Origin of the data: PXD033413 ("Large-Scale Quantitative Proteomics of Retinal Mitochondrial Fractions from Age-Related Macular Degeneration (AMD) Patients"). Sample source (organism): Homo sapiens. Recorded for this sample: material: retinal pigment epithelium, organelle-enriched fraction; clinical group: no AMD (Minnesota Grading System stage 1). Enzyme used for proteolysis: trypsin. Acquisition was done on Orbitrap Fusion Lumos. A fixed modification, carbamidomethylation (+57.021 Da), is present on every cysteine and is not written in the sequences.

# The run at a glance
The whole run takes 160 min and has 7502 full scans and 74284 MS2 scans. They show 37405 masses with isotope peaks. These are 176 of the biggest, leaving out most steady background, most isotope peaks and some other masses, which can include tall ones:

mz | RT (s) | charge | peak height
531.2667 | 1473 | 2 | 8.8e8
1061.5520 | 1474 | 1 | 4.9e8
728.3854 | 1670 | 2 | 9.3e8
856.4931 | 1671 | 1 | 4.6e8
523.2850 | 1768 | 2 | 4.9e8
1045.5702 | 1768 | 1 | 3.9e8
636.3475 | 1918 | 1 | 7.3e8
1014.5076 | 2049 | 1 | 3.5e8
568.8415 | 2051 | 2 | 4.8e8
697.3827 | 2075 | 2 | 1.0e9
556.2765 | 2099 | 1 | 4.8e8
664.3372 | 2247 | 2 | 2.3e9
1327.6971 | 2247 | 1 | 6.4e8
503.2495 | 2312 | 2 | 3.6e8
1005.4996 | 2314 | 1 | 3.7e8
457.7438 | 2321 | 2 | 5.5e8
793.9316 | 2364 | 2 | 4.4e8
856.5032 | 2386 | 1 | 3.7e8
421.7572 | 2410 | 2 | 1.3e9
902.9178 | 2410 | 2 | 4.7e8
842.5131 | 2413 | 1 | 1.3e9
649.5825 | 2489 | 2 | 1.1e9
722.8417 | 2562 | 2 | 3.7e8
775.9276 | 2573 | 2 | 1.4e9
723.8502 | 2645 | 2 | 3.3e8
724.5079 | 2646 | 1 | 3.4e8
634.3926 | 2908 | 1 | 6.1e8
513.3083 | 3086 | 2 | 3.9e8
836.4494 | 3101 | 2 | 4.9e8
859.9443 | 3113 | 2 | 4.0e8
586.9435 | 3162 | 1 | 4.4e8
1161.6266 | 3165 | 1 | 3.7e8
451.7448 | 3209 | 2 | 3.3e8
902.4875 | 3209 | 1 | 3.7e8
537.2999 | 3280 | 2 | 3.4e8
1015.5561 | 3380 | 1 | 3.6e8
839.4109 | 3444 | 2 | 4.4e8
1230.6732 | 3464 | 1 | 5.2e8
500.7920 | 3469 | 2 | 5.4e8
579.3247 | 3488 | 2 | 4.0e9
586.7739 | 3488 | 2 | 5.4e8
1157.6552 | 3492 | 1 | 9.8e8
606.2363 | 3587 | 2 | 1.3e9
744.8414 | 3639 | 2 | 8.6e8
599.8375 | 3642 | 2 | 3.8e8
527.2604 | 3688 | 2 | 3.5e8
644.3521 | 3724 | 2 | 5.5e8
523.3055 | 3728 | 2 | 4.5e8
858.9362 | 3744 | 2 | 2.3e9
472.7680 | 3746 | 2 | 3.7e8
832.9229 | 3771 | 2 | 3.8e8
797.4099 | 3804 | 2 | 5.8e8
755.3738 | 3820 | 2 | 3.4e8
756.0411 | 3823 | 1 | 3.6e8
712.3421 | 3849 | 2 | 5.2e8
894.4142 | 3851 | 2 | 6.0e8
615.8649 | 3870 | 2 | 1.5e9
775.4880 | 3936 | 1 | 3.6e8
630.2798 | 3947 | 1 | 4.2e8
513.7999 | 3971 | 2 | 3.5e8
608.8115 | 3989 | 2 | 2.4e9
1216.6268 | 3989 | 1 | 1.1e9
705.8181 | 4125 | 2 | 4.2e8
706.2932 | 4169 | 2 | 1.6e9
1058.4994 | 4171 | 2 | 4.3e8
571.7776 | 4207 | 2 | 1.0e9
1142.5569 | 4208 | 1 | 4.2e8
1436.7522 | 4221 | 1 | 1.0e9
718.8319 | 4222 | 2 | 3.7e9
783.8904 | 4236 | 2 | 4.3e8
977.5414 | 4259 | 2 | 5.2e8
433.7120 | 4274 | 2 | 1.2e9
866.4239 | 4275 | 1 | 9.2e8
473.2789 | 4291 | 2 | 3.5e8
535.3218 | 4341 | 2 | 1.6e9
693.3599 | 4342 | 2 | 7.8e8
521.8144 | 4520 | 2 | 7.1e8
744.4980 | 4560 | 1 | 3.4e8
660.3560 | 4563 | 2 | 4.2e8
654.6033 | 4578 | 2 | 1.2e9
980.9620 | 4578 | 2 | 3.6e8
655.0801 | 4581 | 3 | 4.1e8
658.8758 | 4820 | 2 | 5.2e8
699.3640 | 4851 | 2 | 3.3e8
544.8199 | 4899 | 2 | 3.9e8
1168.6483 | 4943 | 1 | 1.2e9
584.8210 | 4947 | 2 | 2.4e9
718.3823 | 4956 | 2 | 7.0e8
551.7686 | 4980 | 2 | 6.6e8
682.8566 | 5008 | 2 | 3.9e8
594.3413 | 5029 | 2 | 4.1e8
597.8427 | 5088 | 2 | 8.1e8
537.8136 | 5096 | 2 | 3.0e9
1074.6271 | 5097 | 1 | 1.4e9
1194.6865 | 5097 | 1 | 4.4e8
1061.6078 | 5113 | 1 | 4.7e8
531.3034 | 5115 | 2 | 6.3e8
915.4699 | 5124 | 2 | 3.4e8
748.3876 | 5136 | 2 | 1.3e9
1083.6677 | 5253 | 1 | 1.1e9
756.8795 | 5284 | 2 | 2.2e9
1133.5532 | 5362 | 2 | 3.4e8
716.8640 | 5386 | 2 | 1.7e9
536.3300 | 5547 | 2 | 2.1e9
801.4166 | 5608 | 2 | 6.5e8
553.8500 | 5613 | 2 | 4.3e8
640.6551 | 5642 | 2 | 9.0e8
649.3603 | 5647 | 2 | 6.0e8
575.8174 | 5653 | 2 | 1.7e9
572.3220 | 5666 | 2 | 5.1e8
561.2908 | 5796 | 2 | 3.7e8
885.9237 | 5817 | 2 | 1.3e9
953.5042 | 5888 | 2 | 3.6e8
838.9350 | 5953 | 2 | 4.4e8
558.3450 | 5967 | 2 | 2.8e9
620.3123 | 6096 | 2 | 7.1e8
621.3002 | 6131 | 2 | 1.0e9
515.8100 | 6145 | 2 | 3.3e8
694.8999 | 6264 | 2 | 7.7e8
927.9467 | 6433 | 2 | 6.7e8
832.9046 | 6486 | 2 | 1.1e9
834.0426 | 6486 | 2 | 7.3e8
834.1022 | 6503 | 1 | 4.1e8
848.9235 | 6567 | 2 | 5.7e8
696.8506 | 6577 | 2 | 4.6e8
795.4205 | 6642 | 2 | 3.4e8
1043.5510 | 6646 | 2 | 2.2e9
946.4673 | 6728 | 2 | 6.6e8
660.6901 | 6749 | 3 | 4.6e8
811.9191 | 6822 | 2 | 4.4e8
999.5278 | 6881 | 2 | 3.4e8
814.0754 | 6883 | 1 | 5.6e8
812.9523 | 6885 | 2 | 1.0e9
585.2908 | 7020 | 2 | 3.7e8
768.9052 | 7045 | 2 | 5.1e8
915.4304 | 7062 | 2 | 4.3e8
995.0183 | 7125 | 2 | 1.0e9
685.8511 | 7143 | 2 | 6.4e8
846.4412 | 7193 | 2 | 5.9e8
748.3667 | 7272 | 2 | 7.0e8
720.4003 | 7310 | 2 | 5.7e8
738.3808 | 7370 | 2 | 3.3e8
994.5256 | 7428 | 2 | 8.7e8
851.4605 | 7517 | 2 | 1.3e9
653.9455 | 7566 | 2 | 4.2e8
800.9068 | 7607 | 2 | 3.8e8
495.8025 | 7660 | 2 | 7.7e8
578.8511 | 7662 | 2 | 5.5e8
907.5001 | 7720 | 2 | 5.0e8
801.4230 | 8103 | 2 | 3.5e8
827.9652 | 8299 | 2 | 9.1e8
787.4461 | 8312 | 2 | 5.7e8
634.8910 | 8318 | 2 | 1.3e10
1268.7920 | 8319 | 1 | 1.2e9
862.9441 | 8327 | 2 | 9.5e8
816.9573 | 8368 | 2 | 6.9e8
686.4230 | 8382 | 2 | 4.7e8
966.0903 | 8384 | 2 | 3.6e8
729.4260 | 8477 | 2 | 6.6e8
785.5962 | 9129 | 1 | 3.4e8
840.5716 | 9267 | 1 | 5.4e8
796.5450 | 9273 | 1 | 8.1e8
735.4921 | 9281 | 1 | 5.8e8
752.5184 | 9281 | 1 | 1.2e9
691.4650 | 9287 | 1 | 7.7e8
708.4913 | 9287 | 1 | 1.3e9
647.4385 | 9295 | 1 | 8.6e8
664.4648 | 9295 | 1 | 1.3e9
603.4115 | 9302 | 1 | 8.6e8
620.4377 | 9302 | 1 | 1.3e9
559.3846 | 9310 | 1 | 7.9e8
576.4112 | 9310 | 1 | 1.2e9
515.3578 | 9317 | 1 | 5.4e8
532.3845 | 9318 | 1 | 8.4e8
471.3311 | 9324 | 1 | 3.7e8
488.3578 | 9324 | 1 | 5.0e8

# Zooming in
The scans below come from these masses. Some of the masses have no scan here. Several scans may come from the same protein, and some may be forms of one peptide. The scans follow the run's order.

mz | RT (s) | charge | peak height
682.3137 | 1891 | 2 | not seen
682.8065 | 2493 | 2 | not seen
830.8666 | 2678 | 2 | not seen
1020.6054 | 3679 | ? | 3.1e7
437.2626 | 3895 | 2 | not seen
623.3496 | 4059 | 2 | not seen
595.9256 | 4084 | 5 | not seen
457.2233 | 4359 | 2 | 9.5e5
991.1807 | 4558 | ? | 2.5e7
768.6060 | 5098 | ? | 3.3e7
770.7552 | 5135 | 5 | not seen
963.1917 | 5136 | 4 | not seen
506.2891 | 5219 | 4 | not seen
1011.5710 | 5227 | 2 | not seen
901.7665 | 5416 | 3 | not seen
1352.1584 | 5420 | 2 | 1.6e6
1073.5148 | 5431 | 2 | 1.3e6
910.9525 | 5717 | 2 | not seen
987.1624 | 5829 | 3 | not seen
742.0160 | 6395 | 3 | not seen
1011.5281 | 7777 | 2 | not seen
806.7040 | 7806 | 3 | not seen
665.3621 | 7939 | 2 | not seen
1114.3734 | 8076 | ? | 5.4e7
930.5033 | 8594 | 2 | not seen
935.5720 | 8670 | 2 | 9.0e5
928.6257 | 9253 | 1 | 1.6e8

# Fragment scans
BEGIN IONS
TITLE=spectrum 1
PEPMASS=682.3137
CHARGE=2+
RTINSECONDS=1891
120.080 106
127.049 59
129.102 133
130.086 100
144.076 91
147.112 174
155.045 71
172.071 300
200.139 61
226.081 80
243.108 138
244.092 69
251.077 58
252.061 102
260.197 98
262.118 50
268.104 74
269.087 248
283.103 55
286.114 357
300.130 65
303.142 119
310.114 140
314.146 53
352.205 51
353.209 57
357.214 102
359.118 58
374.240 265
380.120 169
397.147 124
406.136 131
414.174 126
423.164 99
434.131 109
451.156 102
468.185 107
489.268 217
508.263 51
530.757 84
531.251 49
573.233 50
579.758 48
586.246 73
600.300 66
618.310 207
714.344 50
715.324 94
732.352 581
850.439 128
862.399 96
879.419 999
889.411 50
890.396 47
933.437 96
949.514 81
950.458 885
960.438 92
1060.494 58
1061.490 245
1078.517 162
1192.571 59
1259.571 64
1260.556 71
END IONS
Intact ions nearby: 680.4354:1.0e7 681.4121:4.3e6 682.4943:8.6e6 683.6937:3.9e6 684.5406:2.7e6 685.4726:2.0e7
Interpretation: NGNQAFNEDNLK (0.99)
From: Ragulator complex protein LAMTOR2 (LAMTOR2, Q9Y2Q5)
Peak labels: 120.080: imm(F), 129.102: y1-H2O+, 130.086: y1-NH3+, 144.076: a2+, 147.112: y1+, 155.045: b2-NH3+, 172.071: b2+, 226.081: int NE-H2O, 243.108: int NQ, 244.092: int NE, 260.197: y2+, 262.118: int FN, 268.104: b3-H2O+, 269.087: b3-NH3+, 286.114: b3+, 300.130: int GNQ, 314.146: int NQA, 357.214: y3-NH3+, 359.118: int NED, 374.240: y3+, 397.147: b4-NH3+, 414.174: b4+, 468.185: b5-NH3+, 489.268: y4+, 530.757: y9-H2O++, 531.251: y9-NH3++, 600.300: y5-H2O+, 618.310: y5+, 714.344: y6-H2O+, 715.324: y6-NH3+, 732.352: y6+, 862.399: y7-NH3+, 879.419: y7+, 933.437: y8-NH3+, 950.458: y8+, 1061.490: y9-NH3+, 1078.517: y9+, 1192.571: y10+

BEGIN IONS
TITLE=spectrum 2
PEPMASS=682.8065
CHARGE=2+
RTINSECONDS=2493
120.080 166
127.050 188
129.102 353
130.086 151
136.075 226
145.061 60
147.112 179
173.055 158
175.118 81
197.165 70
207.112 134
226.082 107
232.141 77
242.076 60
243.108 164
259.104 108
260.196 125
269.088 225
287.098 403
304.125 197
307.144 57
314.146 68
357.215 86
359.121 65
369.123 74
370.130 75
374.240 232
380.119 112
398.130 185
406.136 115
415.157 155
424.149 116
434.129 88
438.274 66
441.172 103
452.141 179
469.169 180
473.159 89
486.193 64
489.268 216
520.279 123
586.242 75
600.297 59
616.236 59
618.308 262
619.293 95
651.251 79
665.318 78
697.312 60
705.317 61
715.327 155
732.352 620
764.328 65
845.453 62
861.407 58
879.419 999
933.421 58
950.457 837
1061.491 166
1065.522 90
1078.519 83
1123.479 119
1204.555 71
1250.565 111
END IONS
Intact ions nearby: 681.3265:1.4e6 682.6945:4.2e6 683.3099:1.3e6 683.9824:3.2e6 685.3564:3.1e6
Relative to scan 1, the neutral mass is about 0.99 Da heavier. The peaks in common include that scan's y2+, y3+, y4+, y5+, y6+, y7+, y8+ and y9+. Shifted by that mass: that scan's b2+ to 173.055, b3+ to 287.098, b4+ to 415.157.
Interpretation: N(deam)GNQAFNEDNLK (0.95)
From: Ragulator complex protein LAMTOR2 (LAMTOR2, Q9Y2Q5)
Peak labels: 120.080: imm(F), 129.102: y1-H2O+, 130.086: y1-NH3+, 145.061: a2+, 147.112: y1+, 173.055: b2+, 243.108: int NQ, 259.104: a3+, 260.196: y2+, 269.088: b3-H2O+, 287.098: b3+, 314.146: int NQA, 357.215: y3-NH3+, 359.121: int NED, 374.240: y3+, 398.130: b4-NH3+, 415.157: b4+, 469.169: b5-NH3+, 473.159: int NEDN, 486.193: b5+, 489.268: y4+, 600.297: y5-H2O+, 616.236: b6-NH3+, 618.308: y5+, 715.327: y6-NH3+, 732.352: y6+, 861.407: y7-H2O+, 879.419: y7+, 950.457: y8+, 1061.491: y9-NH3+, 1078.519: y9+

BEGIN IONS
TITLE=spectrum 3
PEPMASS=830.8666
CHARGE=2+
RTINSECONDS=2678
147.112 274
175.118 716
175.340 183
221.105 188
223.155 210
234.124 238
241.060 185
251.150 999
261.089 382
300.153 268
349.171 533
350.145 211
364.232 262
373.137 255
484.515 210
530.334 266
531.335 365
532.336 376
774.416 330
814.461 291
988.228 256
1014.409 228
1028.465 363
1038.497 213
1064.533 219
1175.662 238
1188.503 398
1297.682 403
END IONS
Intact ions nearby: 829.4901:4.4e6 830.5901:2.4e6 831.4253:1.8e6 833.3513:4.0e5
Interpretation: EMVICSEASSTYQR (0.80)
From: Transcriptional repressor NF-X1 (NFX1, Q12986), if the peptide is right
Peak labels: 175.118: y1+, 261.089: b2+, 1028.465: y9+, 1188.503: y10+

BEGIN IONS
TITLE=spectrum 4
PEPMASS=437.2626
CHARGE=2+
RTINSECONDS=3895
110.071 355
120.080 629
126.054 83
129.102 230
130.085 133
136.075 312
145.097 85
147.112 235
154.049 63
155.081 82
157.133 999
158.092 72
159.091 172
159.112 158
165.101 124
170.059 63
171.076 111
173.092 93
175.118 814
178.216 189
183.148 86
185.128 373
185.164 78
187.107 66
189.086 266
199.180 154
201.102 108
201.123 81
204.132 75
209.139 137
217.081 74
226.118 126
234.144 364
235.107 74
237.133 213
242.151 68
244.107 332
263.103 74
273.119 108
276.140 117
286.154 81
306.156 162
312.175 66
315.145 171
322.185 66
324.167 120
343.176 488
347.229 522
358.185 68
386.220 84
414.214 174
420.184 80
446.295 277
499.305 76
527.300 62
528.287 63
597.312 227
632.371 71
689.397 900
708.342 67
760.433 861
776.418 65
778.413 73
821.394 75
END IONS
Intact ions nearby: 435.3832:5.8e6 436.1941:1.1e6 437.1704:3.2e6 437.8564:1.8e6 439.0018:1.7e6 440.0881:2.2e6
Interpretation: LAGWVLSK (0.99)
From: Calmegin (CLGN, O14967)
Peak labels: 129.102: y1-H2O+, 130.085: y1-NH3+, 147.112: y1+, 157.133: a2+, 159.091: imm(W), 185.128: b2+, 234.144: y2+, 242.151: b3+, 315.145: int AGW, 343.176: int GWV, 347.229: y3+, 414.214: int AGWV, 446.295: y4+, 499.305: a5+, 527.300: b5+, 632.371: y5+, 689.397: y6+, 760.433: y7+

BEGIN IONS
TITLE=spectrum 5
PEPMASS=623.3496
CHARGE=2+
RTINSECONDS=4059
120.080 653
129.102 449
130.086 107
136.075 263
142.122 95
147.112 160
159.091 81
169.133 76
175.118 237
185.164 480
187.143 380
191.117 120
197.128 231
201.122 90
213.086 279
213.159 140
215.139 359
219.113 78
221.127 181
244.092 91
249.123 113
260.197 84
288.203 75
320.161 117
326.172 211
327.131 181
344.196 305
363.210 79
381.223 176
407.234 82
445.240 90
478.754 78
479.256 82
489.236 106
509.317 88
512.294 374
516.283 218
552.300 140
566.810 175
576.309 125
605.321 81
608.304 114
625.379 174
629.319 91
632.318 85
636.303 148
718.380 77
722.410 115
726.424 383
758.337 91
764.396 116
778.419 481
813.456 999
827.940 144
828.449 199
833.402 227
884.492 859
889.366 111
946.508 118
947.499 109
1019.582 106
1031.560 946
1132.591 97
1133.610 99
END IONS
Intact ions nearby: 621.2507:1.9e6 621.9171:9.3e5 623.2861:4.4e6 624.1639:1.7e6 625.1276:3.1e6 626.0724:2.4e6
Interpretation: LTFASTLSHLR (0.99)
From: DNA-directed RNA polymerase II subunit RPB2 (POLR2B, P30876)
Peak labels: 120.080: imm(F), 175.118: y1+, 187.143: a2+, 191.117: int FA-CO, 197.128: b2-H2O+, 201.122: int LS, 215.139: b2+, 219.113: int FA, 221.127: int TF-CO, 249.123: int TF, 288.203: y2+, 320.161: int TFA, 344.196: b3-H2O+, 407.234: y7++, 512.294: y4+, 516.283: y9++, 566.810: y10++, 625.379: y5+, 726.424: y6+, 813.456: y7+, 884.492: y8+, 1031.560: y9+

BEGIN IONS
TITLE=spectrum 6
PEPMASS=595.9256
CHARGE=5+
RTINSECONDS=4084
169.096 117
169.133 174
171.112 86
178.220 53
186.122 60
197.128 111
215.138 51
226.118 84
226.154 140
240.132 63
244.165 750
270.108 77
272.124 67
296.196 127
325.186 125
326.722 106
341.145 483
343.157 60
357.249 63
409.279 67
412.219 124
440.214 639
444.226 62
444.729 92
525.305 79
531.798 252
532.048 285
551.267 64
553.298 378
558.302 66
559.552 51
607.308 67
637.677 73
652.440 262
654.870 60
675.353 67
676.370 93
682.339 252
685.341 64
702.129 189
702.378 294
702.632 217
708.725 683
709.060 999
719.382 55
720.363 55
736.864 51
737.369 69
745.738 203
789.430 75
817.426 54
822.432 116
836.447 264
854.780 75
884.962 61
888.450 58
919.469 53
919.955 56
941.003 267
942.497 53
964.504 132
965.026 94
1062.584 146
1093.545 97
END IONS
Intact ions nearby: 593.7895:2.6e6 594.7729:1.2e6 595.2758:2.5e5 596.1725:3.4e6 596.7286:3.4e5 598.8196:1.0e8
Interpretation: GLPAGDVLEPVQKPHEGPGEMGKPVVIPK (0.90)
From: Polypeptide N-acetylgalactosaminyltransferase 1 (GALNT1, Q10472)
Peak labels: 171.112: b2+, 226.118: int PAG, 226.154: y2-H2O+, 244.165: y2+, 272.124: int GDV, 296.196: int PVV, 325.186: int PVQ, 326.722: y6++, 341.145: int PAGD, 357.249: y3+, 409.279: int PVVI, 440.214: int PAGDV, 553.298: int PAGDVL, 652.440: y6+, 654.870: y13++, 676.370: y19+++, 708.725: y20+++, 709.060: y20+++ 13C, 719.382: y14++, 789.430: y22+++, 836.447: y16++, 1062.584: y20++

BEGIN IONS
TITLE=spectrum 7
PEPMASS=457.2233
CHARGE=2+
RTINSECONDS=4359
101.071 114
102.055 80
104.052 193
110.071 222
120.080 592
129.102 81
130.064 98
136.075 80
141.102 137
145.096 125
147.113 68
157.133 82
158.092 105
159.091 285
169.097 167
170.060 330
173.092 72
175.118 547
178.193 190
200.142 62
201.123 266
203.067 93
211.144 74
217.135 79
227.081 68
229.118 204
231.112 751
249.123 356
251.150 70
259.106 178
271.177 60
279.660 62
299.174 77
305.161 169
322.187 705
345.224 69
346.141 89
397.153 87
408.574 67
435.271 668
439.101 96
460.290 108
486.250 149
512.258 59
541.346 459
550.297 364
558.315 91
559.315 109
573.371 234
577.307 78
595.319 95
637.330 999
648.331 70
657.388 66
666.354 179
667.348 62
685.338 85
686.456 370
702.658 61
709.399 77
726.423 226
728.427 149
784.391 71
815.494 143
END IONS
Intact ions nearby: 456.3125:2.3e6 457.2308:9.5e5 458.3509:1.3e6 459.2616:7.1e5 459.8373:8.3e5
Interpretation: EFSDIFR (0.99)
From: Vesicle-fusing ATPase (NSF, P46459)
Peak labels: 102.055: a1+, 120.080: imm(F), 158.092: y1-NH3+, 175.118: y1+, 201.123: int DI-CO, 203.067: int SD, 229.118: int DI, 249.123: a2+, 259.106: b2-H2O+, 305.161: y2-NH3+, 322.187: y2+, 346.141: b3-H2O+, 435.271: y3+, 550.297: y4+, 637.330: y5+, 784.391: y6+

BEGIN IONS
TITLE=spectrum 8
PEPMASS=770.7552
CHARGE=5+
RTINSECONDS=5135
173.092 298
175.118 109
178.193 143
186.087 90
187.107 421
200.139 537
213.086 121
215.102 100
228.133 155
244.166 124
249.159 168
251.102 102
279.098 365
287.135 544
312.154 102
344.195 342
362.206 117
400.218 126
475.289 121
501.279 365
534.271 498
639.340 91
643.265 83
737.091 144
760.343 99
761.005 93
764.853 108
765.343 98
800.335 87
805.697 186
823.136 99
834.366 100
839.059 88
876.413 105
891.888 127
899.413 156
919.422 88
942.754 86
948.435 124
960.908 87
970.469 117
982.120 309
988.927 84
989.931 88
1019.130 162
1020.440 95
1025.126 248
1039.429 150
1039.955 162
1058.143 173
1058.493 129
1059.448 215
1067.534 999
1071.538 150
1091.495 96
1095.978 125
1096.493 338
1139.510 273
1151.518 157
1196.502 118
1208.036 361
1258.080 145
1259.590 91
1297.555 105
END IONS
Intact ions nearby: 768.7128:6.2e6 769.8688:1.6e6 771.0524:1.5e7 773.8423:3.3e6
Interpretation: TANLYDVETSELVHSLTGHDQELTHCCTHPTQR (0.99)
From: WD repeat-containing protein 37 (WDR37, Q9Y2I8)
Peak labels: 173.092: b2+, 175.118: y1+, 186.087: int AN, 187.107: int DV-CO, 200.139: int NL-CO, 215.102: int DV, 228.133: int NL, 251.102: int YD-CO, 279.098: int YD, 287.135: b3+, 400.218: b4+, 501.279: y4+, 760.343: b7-NH3+, 805.697: y20+++, 834.366: y13++, 876.413: y22+++, 891.888: y14++, 899.413: y7+, 919.422: y23+++, 948.435: y24+++, 982.120: y25+++, 988.927: y16++, 1025.126: y26+++, 1058.143: y27+++, 1059.448: y8+, 1095.978: y18++, 1096.493: y28+++, 1139.510: y19++, 1196.502: y9+, 1208.036: y20++, 1297.555: y10+

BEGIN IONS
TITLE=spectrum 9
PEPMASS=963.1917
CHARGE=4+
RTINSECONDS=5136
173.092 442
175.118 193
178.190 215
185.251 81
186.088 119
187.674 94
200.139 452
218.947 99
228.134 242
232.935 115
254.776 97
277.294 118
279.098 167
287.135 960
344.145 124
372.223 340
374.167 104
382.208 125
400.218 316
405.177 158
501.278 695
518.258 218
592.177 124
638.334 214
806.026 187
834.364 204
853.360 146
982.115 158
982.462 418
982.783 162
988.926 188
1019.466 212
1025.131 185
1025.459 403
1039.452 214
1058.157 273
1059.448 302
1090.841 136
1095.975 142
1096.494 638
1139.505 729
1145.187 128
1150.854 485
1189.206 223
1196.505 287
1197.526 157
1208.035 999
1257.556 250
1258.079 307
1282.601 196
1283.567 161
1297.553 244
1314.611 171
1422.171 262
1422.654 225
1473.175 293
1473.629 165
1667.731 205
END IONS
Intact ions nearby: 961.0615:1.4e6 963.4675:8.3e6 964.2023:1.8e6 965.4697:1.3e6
The same neutral mass as scan 8, in a different charge state and at about the same time. Recurring here: scan 8's y13++, y16++, y19++, y20++, y25+++, y26+++, y27+++ and y28+++.
Interpretation: TANLYDVETSELVHSLTGHDQELTHCCTHPTQR (0.99)
From: WD repeat-containing protein 37 (WDR37, Q9Y2I8)
Peak labels: 173.092: b2+, 175.118: y1+, 186.088: int AN, 200.139: int NL-CO, 228.134: int NL, 279.098: int YD, 287.135: b3+, 344.145: int DVE, 372.223: a4+, 382.208: b4-H2O+, 400.218: b4+, 501.278: y4+, 638.334: y5+, 834.364: y13++, 982.115: y25+++, 988.926: y16++, 1025.131: y26+++, 1025.459: y26+++ 13C, 1039.452: y17++, 1058.157: y27+++, 1059.448: y8+, 1096.494: y28+++, 1139.505: y19++, 1150.854: y29+++, 1196.505: y9+, 1208.035: y20++, 1257.556: y21++, 1297.553: y10+, 1667.731: y13+

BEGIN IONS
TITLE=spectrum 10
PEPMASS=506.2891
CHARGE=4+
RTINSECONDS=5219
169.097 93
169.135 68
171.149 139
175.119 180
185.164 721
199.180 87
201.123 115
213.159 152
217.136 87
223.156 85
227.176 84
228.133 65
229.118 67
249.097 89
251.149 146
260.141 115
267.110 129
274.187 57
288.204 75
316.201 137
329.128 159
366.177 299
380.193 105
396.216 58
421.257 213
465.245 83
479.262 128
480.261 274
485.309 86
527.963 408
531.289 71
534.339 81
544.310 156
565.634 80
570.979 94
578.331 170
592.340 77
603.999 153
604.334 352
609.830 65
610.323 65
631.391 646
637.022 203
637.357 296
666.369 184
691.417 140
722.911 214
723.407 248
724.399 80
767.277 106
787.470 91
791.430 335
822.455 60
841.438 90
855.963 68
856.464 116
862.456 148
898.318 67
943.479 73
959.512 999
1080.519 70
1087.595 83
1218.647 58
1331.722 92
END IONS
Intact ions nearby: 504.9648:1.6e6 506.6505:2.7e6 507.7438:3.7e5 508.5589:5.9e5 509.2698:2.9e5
Interpretation: IVVEHIIMKPACPLFVR (0.99)
From: Transmembrane protein 33 (TMEM33, P57088)
Peak labels: 169.097: int PA, 175.119: y1+, 185.164: a2+, 199.180: int II-CO, 201.123: int VE-CO, 213.159: b2+, 223.156: int HI-CO, 227.176: int II, 229.118: int VE, 249.097: int EH-H2O, 251.149: int HI, 260.141: int MK, 267.110: int EH, 274.187: y2+, 316.201: y5++, 329.128: int PAC, 366.177: int VEH, 380.193: int EHI, 396.216: y6++, 421.257: y3+, 465.245: int VVEH, 479.262: int VEHI, 480.261: y8++, 527.963: y13+++, 534.339: y4+, 544.310: y9++, 570.979: y14+++, 578.331: b5+, 603.999: y15+++, 609.830: y10++, 631.391: y5+, 637.022: y16+++, 637.357: y16+++ 13C, 666.369: y11++, 691.417: b6+, 722.911: y12++, 723.407: y12++ 13C, 791.430: y6+, 855.963: y14++, 856.464: y14++ 13C, 862.456: y7+, 959.512: y8+, 1087.595: y9+, 1218.647: y10+, 1331.722: y11+

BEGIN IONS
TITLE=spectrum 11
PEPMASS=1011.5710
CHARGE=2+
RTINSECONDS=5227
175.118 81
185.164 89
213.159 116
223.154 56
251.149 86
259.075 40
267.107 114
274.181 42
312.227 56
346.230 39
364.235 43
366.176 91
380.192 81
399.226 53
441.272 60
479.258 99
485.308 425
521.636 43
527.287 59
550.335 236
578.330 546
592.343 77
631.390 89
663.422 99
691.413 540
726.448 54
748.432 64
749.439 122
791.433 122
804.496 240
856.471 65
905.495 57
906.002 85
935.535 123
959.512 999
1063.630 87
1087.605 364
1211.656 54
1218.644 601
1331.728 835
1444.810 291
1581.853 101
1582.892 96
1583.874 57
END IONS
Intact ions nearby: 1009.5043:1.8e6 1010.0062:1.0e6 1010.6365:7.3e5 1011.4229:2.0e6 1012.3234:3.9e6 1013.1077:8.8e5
Same neutral mass as scan 10, at another charge and at about the same time. The peaks in common include that scan's b5+, b6+, y1+, y5+, y8+, y9+, y10+ and y11+.
Interpretation: IVVEHIIMKPACPLFVR (0.99)
From: Transmembrane protein 33 (TMEM33, P57088)
Peak labels: 175.118: y1+, 185.164: a2+, 213.159: b2+, 223.154: int HI-CO, 251.149: int HI, 267.107: int EH, 312.227: b3+, 364.235: int HII, 366.176: int VEH, 380.192: int EHI, 441.272: b4+, 479.258: int VEHI, 550.335: a5+, 578.330: b5+, 631.390: y5+, 663.422: a6+, 691.413: b6+, 804.496: b7+, 905.495: y15++, 906.002: y15++ 13C, 935.535: b8+, 959.512: y8+, 1063.630: b9+, 1087.605: y9+, 1218.644: y10+, 1331.728: y11+, 1444.810: y12+, 1583.874: b14-H2O+

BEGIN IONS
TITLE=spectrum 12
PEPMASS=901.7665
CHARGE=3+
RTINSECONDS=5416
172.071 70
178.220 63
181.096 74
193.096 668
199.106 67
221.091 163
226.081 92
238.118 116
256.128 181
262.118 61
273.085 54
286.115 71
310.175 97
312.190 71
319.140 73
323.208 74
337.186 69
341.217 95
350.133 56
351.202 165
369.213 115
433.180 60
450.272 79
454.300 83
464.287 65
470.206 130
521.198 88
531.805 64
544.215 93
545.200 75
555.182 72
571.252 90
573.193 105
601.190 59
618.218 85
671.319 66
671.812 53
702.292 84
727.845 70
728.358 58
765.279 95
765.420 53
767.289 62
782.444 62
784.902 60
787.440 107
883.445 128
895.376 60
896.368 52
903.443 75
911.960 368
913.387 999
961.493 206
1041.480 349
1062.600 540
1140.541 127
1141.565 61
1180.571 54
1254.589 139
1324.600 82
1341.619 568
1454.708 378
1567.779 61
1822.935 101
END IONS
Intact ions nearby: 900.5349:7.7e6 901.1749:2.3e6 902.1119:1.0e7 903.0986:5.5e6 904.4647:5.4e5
Interpretation: GYENGNFVGPTIISNVKPNMTCYK (0.99)
From: Methylmalonate-semialdehyde/malonate-semialdehyde dehydrogenase [acylating], mitochondrial (ALDH6A1, Q02252)
Peak labels: 172.071: int NG, 181.096: int PT-H2O, 193.096: a2+, 199.106: int PT, 221.091: b2+, 238.118: int GPT-H2O, 256.128: int GPT, 262.118: int NF, 286.115: int NGN, 310.175: y2+, 312.190: int PTI, 319.140: int GNF, 350.133: b3+, 369.213: int GPTI, 433.180: int NGNF, 470.206: y3+, 521.198: b5+, 571.252: y4+, 618.218: b6-NH3+, 671.319: y11++, 702.292: y5+, 765.279: b7-NH3+, 883.445: y15++, 895.376: y7-H2O+, 896.368: y7-NH3+, 903.443: y16-NH3++, 911.960: y16++, 913.387: y7+, 961.493: y17++, 1041.480: y8+, 1140.541: y9+, 1254.589: y10+, 1324.600: y11-NH3+, 1341.619: y11+, 1454.708: y12+, 1567.779: y13+

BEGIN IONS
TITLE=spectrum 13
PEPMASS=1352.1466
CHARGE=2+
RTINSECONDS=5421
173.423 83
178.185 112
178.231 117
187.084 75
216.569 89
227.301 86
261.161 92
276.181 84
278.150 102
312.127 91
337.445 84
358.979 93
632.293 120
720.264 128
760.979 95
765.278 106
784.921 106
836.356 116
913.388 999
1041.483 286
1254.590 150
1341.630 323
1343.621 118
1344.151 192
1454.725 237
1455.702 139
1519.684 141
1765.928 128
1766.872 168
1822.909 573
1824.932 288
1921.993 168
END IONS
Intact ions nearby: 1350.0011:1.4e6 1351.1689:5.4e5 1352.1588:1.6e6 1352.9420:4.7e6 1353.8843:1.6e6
Same neutral mass as scan 12, in a different charge state and at about the same time. Shared peaks include that scan's y7+, y8+, y10+, y11+ and y12+.
Interpretation: GYENGNFVGPTIISNVKPNMTCYK (0.90)
From: Methylmalonate-semialdehyde/malonate-semialdehyde dehydrogenase [acylating], mitochondrial (ALDH6A1, Q02252)
Peak labels: 765.278: b7-NH3+, 913.388: y7+, 1041.483: y8+, 1254.590: y10+, 1341.630: y11+, 1343.621: prec-NH3++, 1454.725: y12+, 1765.928: y15+, 1822.909: y16+, 1921.993: y17+

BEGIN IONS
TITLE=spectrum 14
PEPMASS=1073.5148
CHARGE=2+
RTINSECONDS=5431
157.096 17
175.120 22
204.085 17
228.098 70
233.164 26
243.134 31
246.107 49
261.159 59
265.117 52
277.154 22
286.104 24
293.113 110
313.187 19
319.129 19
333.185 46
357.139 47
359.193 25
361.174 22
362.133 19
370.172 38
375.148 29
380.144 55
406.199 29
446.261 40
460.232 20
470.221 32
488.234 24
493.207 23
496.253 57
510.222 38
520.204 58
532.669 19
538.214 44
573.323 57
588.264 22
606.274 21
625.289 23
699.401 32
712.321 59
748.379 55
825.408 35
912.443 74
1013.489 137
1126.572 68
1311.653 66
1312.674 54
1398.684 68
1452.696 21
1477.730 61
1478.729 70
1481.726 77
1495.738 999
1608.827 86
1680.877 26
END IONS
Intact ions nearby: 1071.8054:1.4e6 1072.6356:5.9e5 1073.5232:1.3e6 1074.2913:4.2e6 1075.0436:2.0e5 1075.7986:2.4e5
Interpretation: YESSALPSGQLTSLSEYASR (0.99)
From: Heat shock protein 75 kDa, mitochondrial (TRAP1, Q12931)
Peak labels: 175.120: y1+, 228.098: int SSA-H2O, 246.107: int SSA, 265.117: a2+, 293.113: b2+, 333.185: y3+, 359.193: int SSAL, 362.133: b3-H2O+, 370.172: int PSGQ, 375.148: int ESSA, 380.144: b3+, 496.253: y4+, 510.222: a5+, 520.204: b5-H2O+, 538.214: b5+, 625.289: y5+, 712.321: y6+, 748.379: y14++, 825.408: y7+, 912.443: y8+, 1013.489: y9+, 1126.572: y10+, 1311.653: y12+, 1398.684: y13+, 1477.730: y14-H2O+, 1478.729: y14-H2O+ 13C, 1495.738: y14+, 1608.827: y15+

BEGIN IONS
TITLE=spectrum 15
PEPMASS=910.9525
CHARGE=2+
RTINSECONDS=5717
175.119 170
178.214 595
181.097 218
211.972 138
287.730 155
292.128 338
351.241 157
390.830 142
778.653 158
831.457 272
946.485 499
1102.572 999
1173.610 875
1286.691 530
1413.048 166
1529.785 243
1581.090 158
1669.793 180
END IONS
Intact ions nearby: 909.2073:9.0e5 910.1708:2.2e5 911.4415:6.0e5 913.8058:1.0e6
Interpretation: YQNELAGVDTELLAER (0.90)
From: Nonsense-mediated mRNA decay factor SMG5 (SMG5, Q9UPR3)
Peak labels: 175.119: y1+, 292.128: b2+, 831.457: y7+, 946.485: y8+, 1102.572: y10+, 1173.610: y11+, 1286.691: y12+, 1529.785: y14+

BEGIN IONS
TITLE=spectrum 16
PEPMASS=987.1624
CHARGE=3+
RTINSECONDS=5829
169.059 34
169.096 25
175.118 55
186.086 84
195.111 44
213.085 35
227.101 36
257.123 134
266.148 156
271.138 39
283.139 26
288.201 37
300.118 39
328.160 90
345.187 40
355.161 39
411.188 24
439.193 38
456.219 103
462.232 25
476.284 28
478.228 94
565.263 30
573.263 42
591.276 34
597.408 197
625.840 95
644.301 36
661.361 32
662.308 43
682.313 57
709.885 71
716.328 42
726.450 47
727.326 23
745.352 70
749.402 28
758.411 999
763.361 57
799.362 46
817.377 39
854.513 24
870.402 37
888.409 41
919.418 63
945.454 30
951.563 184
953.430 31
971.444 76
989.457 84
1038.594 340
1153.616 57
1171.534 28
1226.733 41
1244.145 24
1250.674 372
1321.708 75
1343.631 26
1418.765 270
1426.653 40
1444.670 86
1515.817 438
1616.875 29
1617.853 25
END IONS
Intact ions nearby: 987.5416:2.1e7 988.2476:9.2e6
Interpretation: GQAAQPEPSTGFTATPPAPDSPQEPLVLR (0.99)
From: Transmembrane and ubiquitin-like domain-containing protein 1 (TMUB1, Q9BVT8)
Peak labels: 169.059: b2-NH3+, 169.096: int PA, 175.118: y1+, 186.086: b2+, 195.111: int PP, 213.085: int PD, 227.101: int PE, 257.123: b3+, 266.148: int PPA, 271.138: int QAA, 288.201: y2+, 300.118: int PDS, 328.160: b4+, 355.161: int QPE, 411.188: int PEPS, 439.193: b5-NH3+, 456.219: b5+, 476.284: y8++, 478.228: int PPAPD, 565.263: int PPAPDS, 591.276: int PSTGFT, 597.408: y5+, 625.840: y11++, 661.361: y12++, 682.313: b7+, 709.885: y13++, 726.450: y6+, 749.402: y14-H2O++, 758.411: y14++, 854.513: y7+, 951.563: y8+, 1038.594: y9+, 1153.616: y10+, 1171.534: b12+, 1250.674: y11+, 1321.708: y12+, 1343.631: b14+, 1418.765: y13+, 1426.653: b15-H2O+, 1444.670: b15+, 1515.817: y14+, 1616.875: y15+

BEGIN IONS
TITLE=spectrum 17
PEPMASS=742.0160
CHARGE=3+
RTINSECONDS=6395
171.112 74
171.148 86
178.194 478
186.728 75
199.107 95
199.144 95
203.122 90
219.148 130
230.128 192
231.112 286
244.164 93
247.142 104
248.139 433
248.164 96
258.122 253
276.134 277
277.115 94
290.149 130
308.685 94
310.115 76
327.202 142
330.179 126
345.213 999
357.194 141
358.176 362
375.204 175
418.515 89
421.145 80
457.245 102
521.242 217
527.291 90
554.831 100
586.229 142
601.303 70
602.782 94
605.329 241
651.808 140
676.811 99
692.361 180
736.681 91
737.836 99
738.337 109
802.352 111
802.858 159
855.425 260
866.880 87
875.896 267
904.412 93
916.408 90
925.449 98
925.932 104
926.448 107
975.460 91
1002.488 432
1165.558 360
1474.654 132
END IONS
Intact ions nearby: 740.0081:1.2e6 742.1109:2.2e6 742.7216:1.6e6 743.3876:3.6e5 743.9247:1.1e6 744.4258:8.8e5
Interpretation: QFVVFEGN(deam)HYFYSPYPTK (0.95)
From: Dolichyl-diphosphooligosaccharide--protein glycosyltransferase subunit 1 (RPN1, P04843)
Peak labels: 171.112: int PT-CO, 171.148: int VV-CO, 199.107: int PT, 199.144: int VV, 219.148: int FV-CO, 247.142: int FV, 248.139: a2+, 248.164: y2+, 258.122: b2-H2O+, 276.134: b2+, 310.115: int GN(deam)H, 327.202: y3-H2O+, 345.213: y3+, 357.194: b3-H2O+, 358.176: b3-NH3+, 375.204: b3+, 457.245: b4-NH3+, 521.242: b9-H2O++, 602.782: b10-H2O++, 605.329: y5+, 651.808: y10++, 676.811: b11-NH3++, 692.361: y6+, 737.836: y12++, 738.337: y12++ 13C, 802.352: y13++, 802.858: y13++ 13C, 855.425: y7+, 866.880: y14-H2O++, 875.896: y14++, 904.412: b8-H2O+, 916.408: y15-H2O++, 1002.488: y8+, 1165.558: y9+, 1474.654: y12+

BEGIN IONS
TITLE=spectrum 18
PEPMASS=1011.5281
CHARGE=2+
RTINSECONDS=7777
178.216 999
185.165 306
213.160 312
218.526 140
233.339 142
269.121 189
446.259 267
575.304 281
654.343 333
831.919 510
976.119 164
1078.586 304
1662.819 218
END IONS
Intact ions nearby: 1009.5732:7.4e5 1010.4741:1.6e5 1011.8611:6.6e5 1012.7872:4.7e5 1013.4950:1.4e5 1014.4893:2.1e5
Interpretation: VLFPGNSTQYNILEGLEK (0.90)
From: Microtubule-associated protein 1B (MAP1B, P46821)
Peak labels: 185.165: a2+, 213.160: b2+, 446.259: y4+, 575.304: y5+, 654.343: y11++, 831.919: y15++, 1078.586: y9+, 1662.819: y15+

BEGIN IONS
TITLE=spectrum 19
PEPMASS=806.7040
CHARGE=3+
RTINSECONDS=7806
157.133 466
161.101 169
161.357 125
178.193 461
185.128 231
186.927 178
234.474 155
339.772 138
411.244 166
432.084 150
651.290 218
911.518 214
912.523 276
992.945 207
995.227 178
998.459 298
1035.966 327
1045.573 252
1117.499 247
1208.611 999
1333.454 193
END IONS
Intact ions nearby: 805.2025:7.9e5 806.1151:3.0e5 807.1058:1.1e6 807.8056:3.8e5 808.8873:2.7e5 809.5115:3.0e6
Interpretation: ALYSMECAFHPLFSLTSGACR (0.90)
From: Ribosome quality control complex subunit TCF25 (TCF25, Q9BQ70)
Peak labels: 157.133: a2+, 185.128: b2+, 651.290: y6+, 1035.966: y18++, 1117.499: y19++, 1208.611: y11+

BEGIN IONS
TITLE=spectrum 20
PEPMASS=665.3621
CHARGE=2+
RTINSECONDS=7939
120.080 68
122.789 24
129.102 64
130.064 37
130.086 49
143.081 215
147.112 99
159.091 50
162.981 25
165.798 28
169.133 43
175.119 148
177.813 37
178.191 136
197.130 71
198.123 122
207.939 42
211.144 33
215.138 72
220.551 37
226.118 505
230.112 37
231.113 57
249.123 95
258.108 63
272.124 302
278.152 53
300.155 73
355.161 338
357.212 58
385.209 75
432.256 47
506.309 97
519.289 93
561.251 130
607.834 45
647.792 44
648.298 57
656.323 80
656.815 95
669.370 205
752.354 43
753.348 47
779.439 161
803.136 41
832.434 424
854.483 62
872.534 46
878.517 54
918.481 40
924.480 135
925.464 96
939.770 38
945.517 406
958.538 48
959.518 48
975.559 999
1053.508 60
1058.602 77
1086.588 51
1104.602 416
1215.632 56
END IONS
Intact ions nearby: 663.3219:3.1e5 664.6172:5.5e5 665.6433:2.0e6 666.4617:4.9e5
Interpretation: AAEILYYFALR (0.99)
From: Alpha-mannosidase 2 (MAN2A1, Q16706)
Peak labels: 120.080: imm(F), 143.081: b2+, 175.119: y1+, 272.124: b3+, 357.212: a4+, 385.209: b4+, 506.309: y4+, 669.370: y5+, 832.434: y6+, 945.517: y7+, 1058.602: y8+

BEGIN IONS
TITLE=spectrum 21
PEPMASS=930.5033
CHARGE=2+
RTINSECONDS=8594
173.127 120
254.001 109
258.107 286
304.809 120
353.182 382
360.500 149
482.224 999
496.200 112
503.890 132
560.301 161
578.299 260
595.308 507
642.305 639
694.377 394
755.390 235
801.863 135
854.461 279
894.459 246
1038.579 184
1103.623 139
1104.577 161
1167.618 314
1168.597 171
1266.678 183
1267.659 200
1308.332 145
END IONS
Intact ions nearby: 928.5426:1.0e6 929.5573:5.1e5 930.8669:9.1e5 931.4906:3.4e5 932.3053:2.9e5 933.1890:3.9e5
Interpretation: no peptide assigned

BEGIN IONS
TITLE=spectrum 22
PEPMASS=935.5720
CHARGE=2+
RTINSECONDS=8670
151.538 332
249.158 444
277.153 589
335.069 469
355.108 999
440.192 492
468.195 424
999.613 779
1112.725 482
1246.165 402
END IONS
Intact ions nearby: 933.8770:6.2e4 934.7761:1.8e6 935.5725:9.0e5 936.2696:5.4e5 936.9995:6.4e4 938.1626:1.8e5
Interpretation: YLLPLSALGTVAGAAVLLK (0.60)
From: Retinol dehydrogenase 13 (RDH13, Q8NBN7), if the peptide is right
Peak labels: 249.158: a2+, 277.153: b2+, 999.613: y11+, 1112.725: y12+

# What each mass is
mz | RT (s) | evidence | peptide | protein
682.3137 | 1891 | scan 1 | NGNQAFNEDNLK | LAMTOR2
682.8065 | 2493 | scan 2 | N(deam)GNQAFNEDNLK | LAMTOR2
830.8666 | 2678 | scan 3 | EMVICSEASSTYQR (uncertain) | NFX1, if the peptide is right
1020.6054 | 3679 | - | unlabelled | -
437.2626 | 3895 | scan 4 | LAGWVLSK | CLGN
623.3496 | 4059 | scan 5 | LTFASTLSHLR | POLR2B
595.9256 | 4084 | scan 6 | GLPAGDVLEPVQKPHEGPGEMGKPVVIPK | GALNT1
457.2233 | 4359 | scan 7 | EFSDIFR | NSF
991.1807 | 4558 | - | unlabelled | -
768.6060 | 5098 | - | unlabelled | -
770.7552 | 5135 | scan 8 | TANLYDVETSELVHSLTGHDQELTHCCTHPTQR | WDR37
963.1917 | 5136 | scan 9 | TANLYDVETSELVHSLTGHDQELTHCCTHPTQR | WDR37
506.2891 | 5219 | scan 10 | IVVEHIIMKPACPLFVR | TMEM33
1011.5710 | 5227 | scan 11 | IVVEHIIMKPACPLFVR | TMEM33
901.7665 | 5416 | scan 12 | GYENGNFVGPTIISNVKPNMTCYK | ALDH6A1
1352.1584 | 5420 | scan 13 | GYENGNFVGPTIISNVKPNMTCYK | ALDH6A1
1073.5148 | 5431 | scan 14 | YESSALPSGQLTSLSEYASR | TRAP1
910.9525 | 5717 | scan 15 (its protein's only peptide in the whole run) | YQNELAGVDTELLAER | SMG5 (rests on one peptide)
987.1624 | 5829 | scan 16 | GQAAQPEPSTGFTATPPAPDSPQEPLVLR | TMUB1
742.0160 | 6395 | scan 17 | QFVVFEGN(deam)HYFYSPYPTK | RPN1
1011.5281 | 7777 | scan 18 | VLFPGNSTQYNILEGLEK | MAP1B
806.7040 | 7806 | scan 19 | ALYSMECAFHPLFSLTSGACR | TCF25
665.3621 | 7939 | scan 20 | AAEILYYFALR | MAN2A1
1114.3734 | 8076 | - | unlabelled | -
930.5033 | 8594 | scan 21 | unlabelled | -
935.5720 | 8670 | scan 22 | YLLPLSALGTVAGAAVLLK (uncertain) | RDH13, if the peptide is right
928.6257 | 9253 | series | likely a PEG-type polymer or detergent, one of a series with steps of C2H4O | -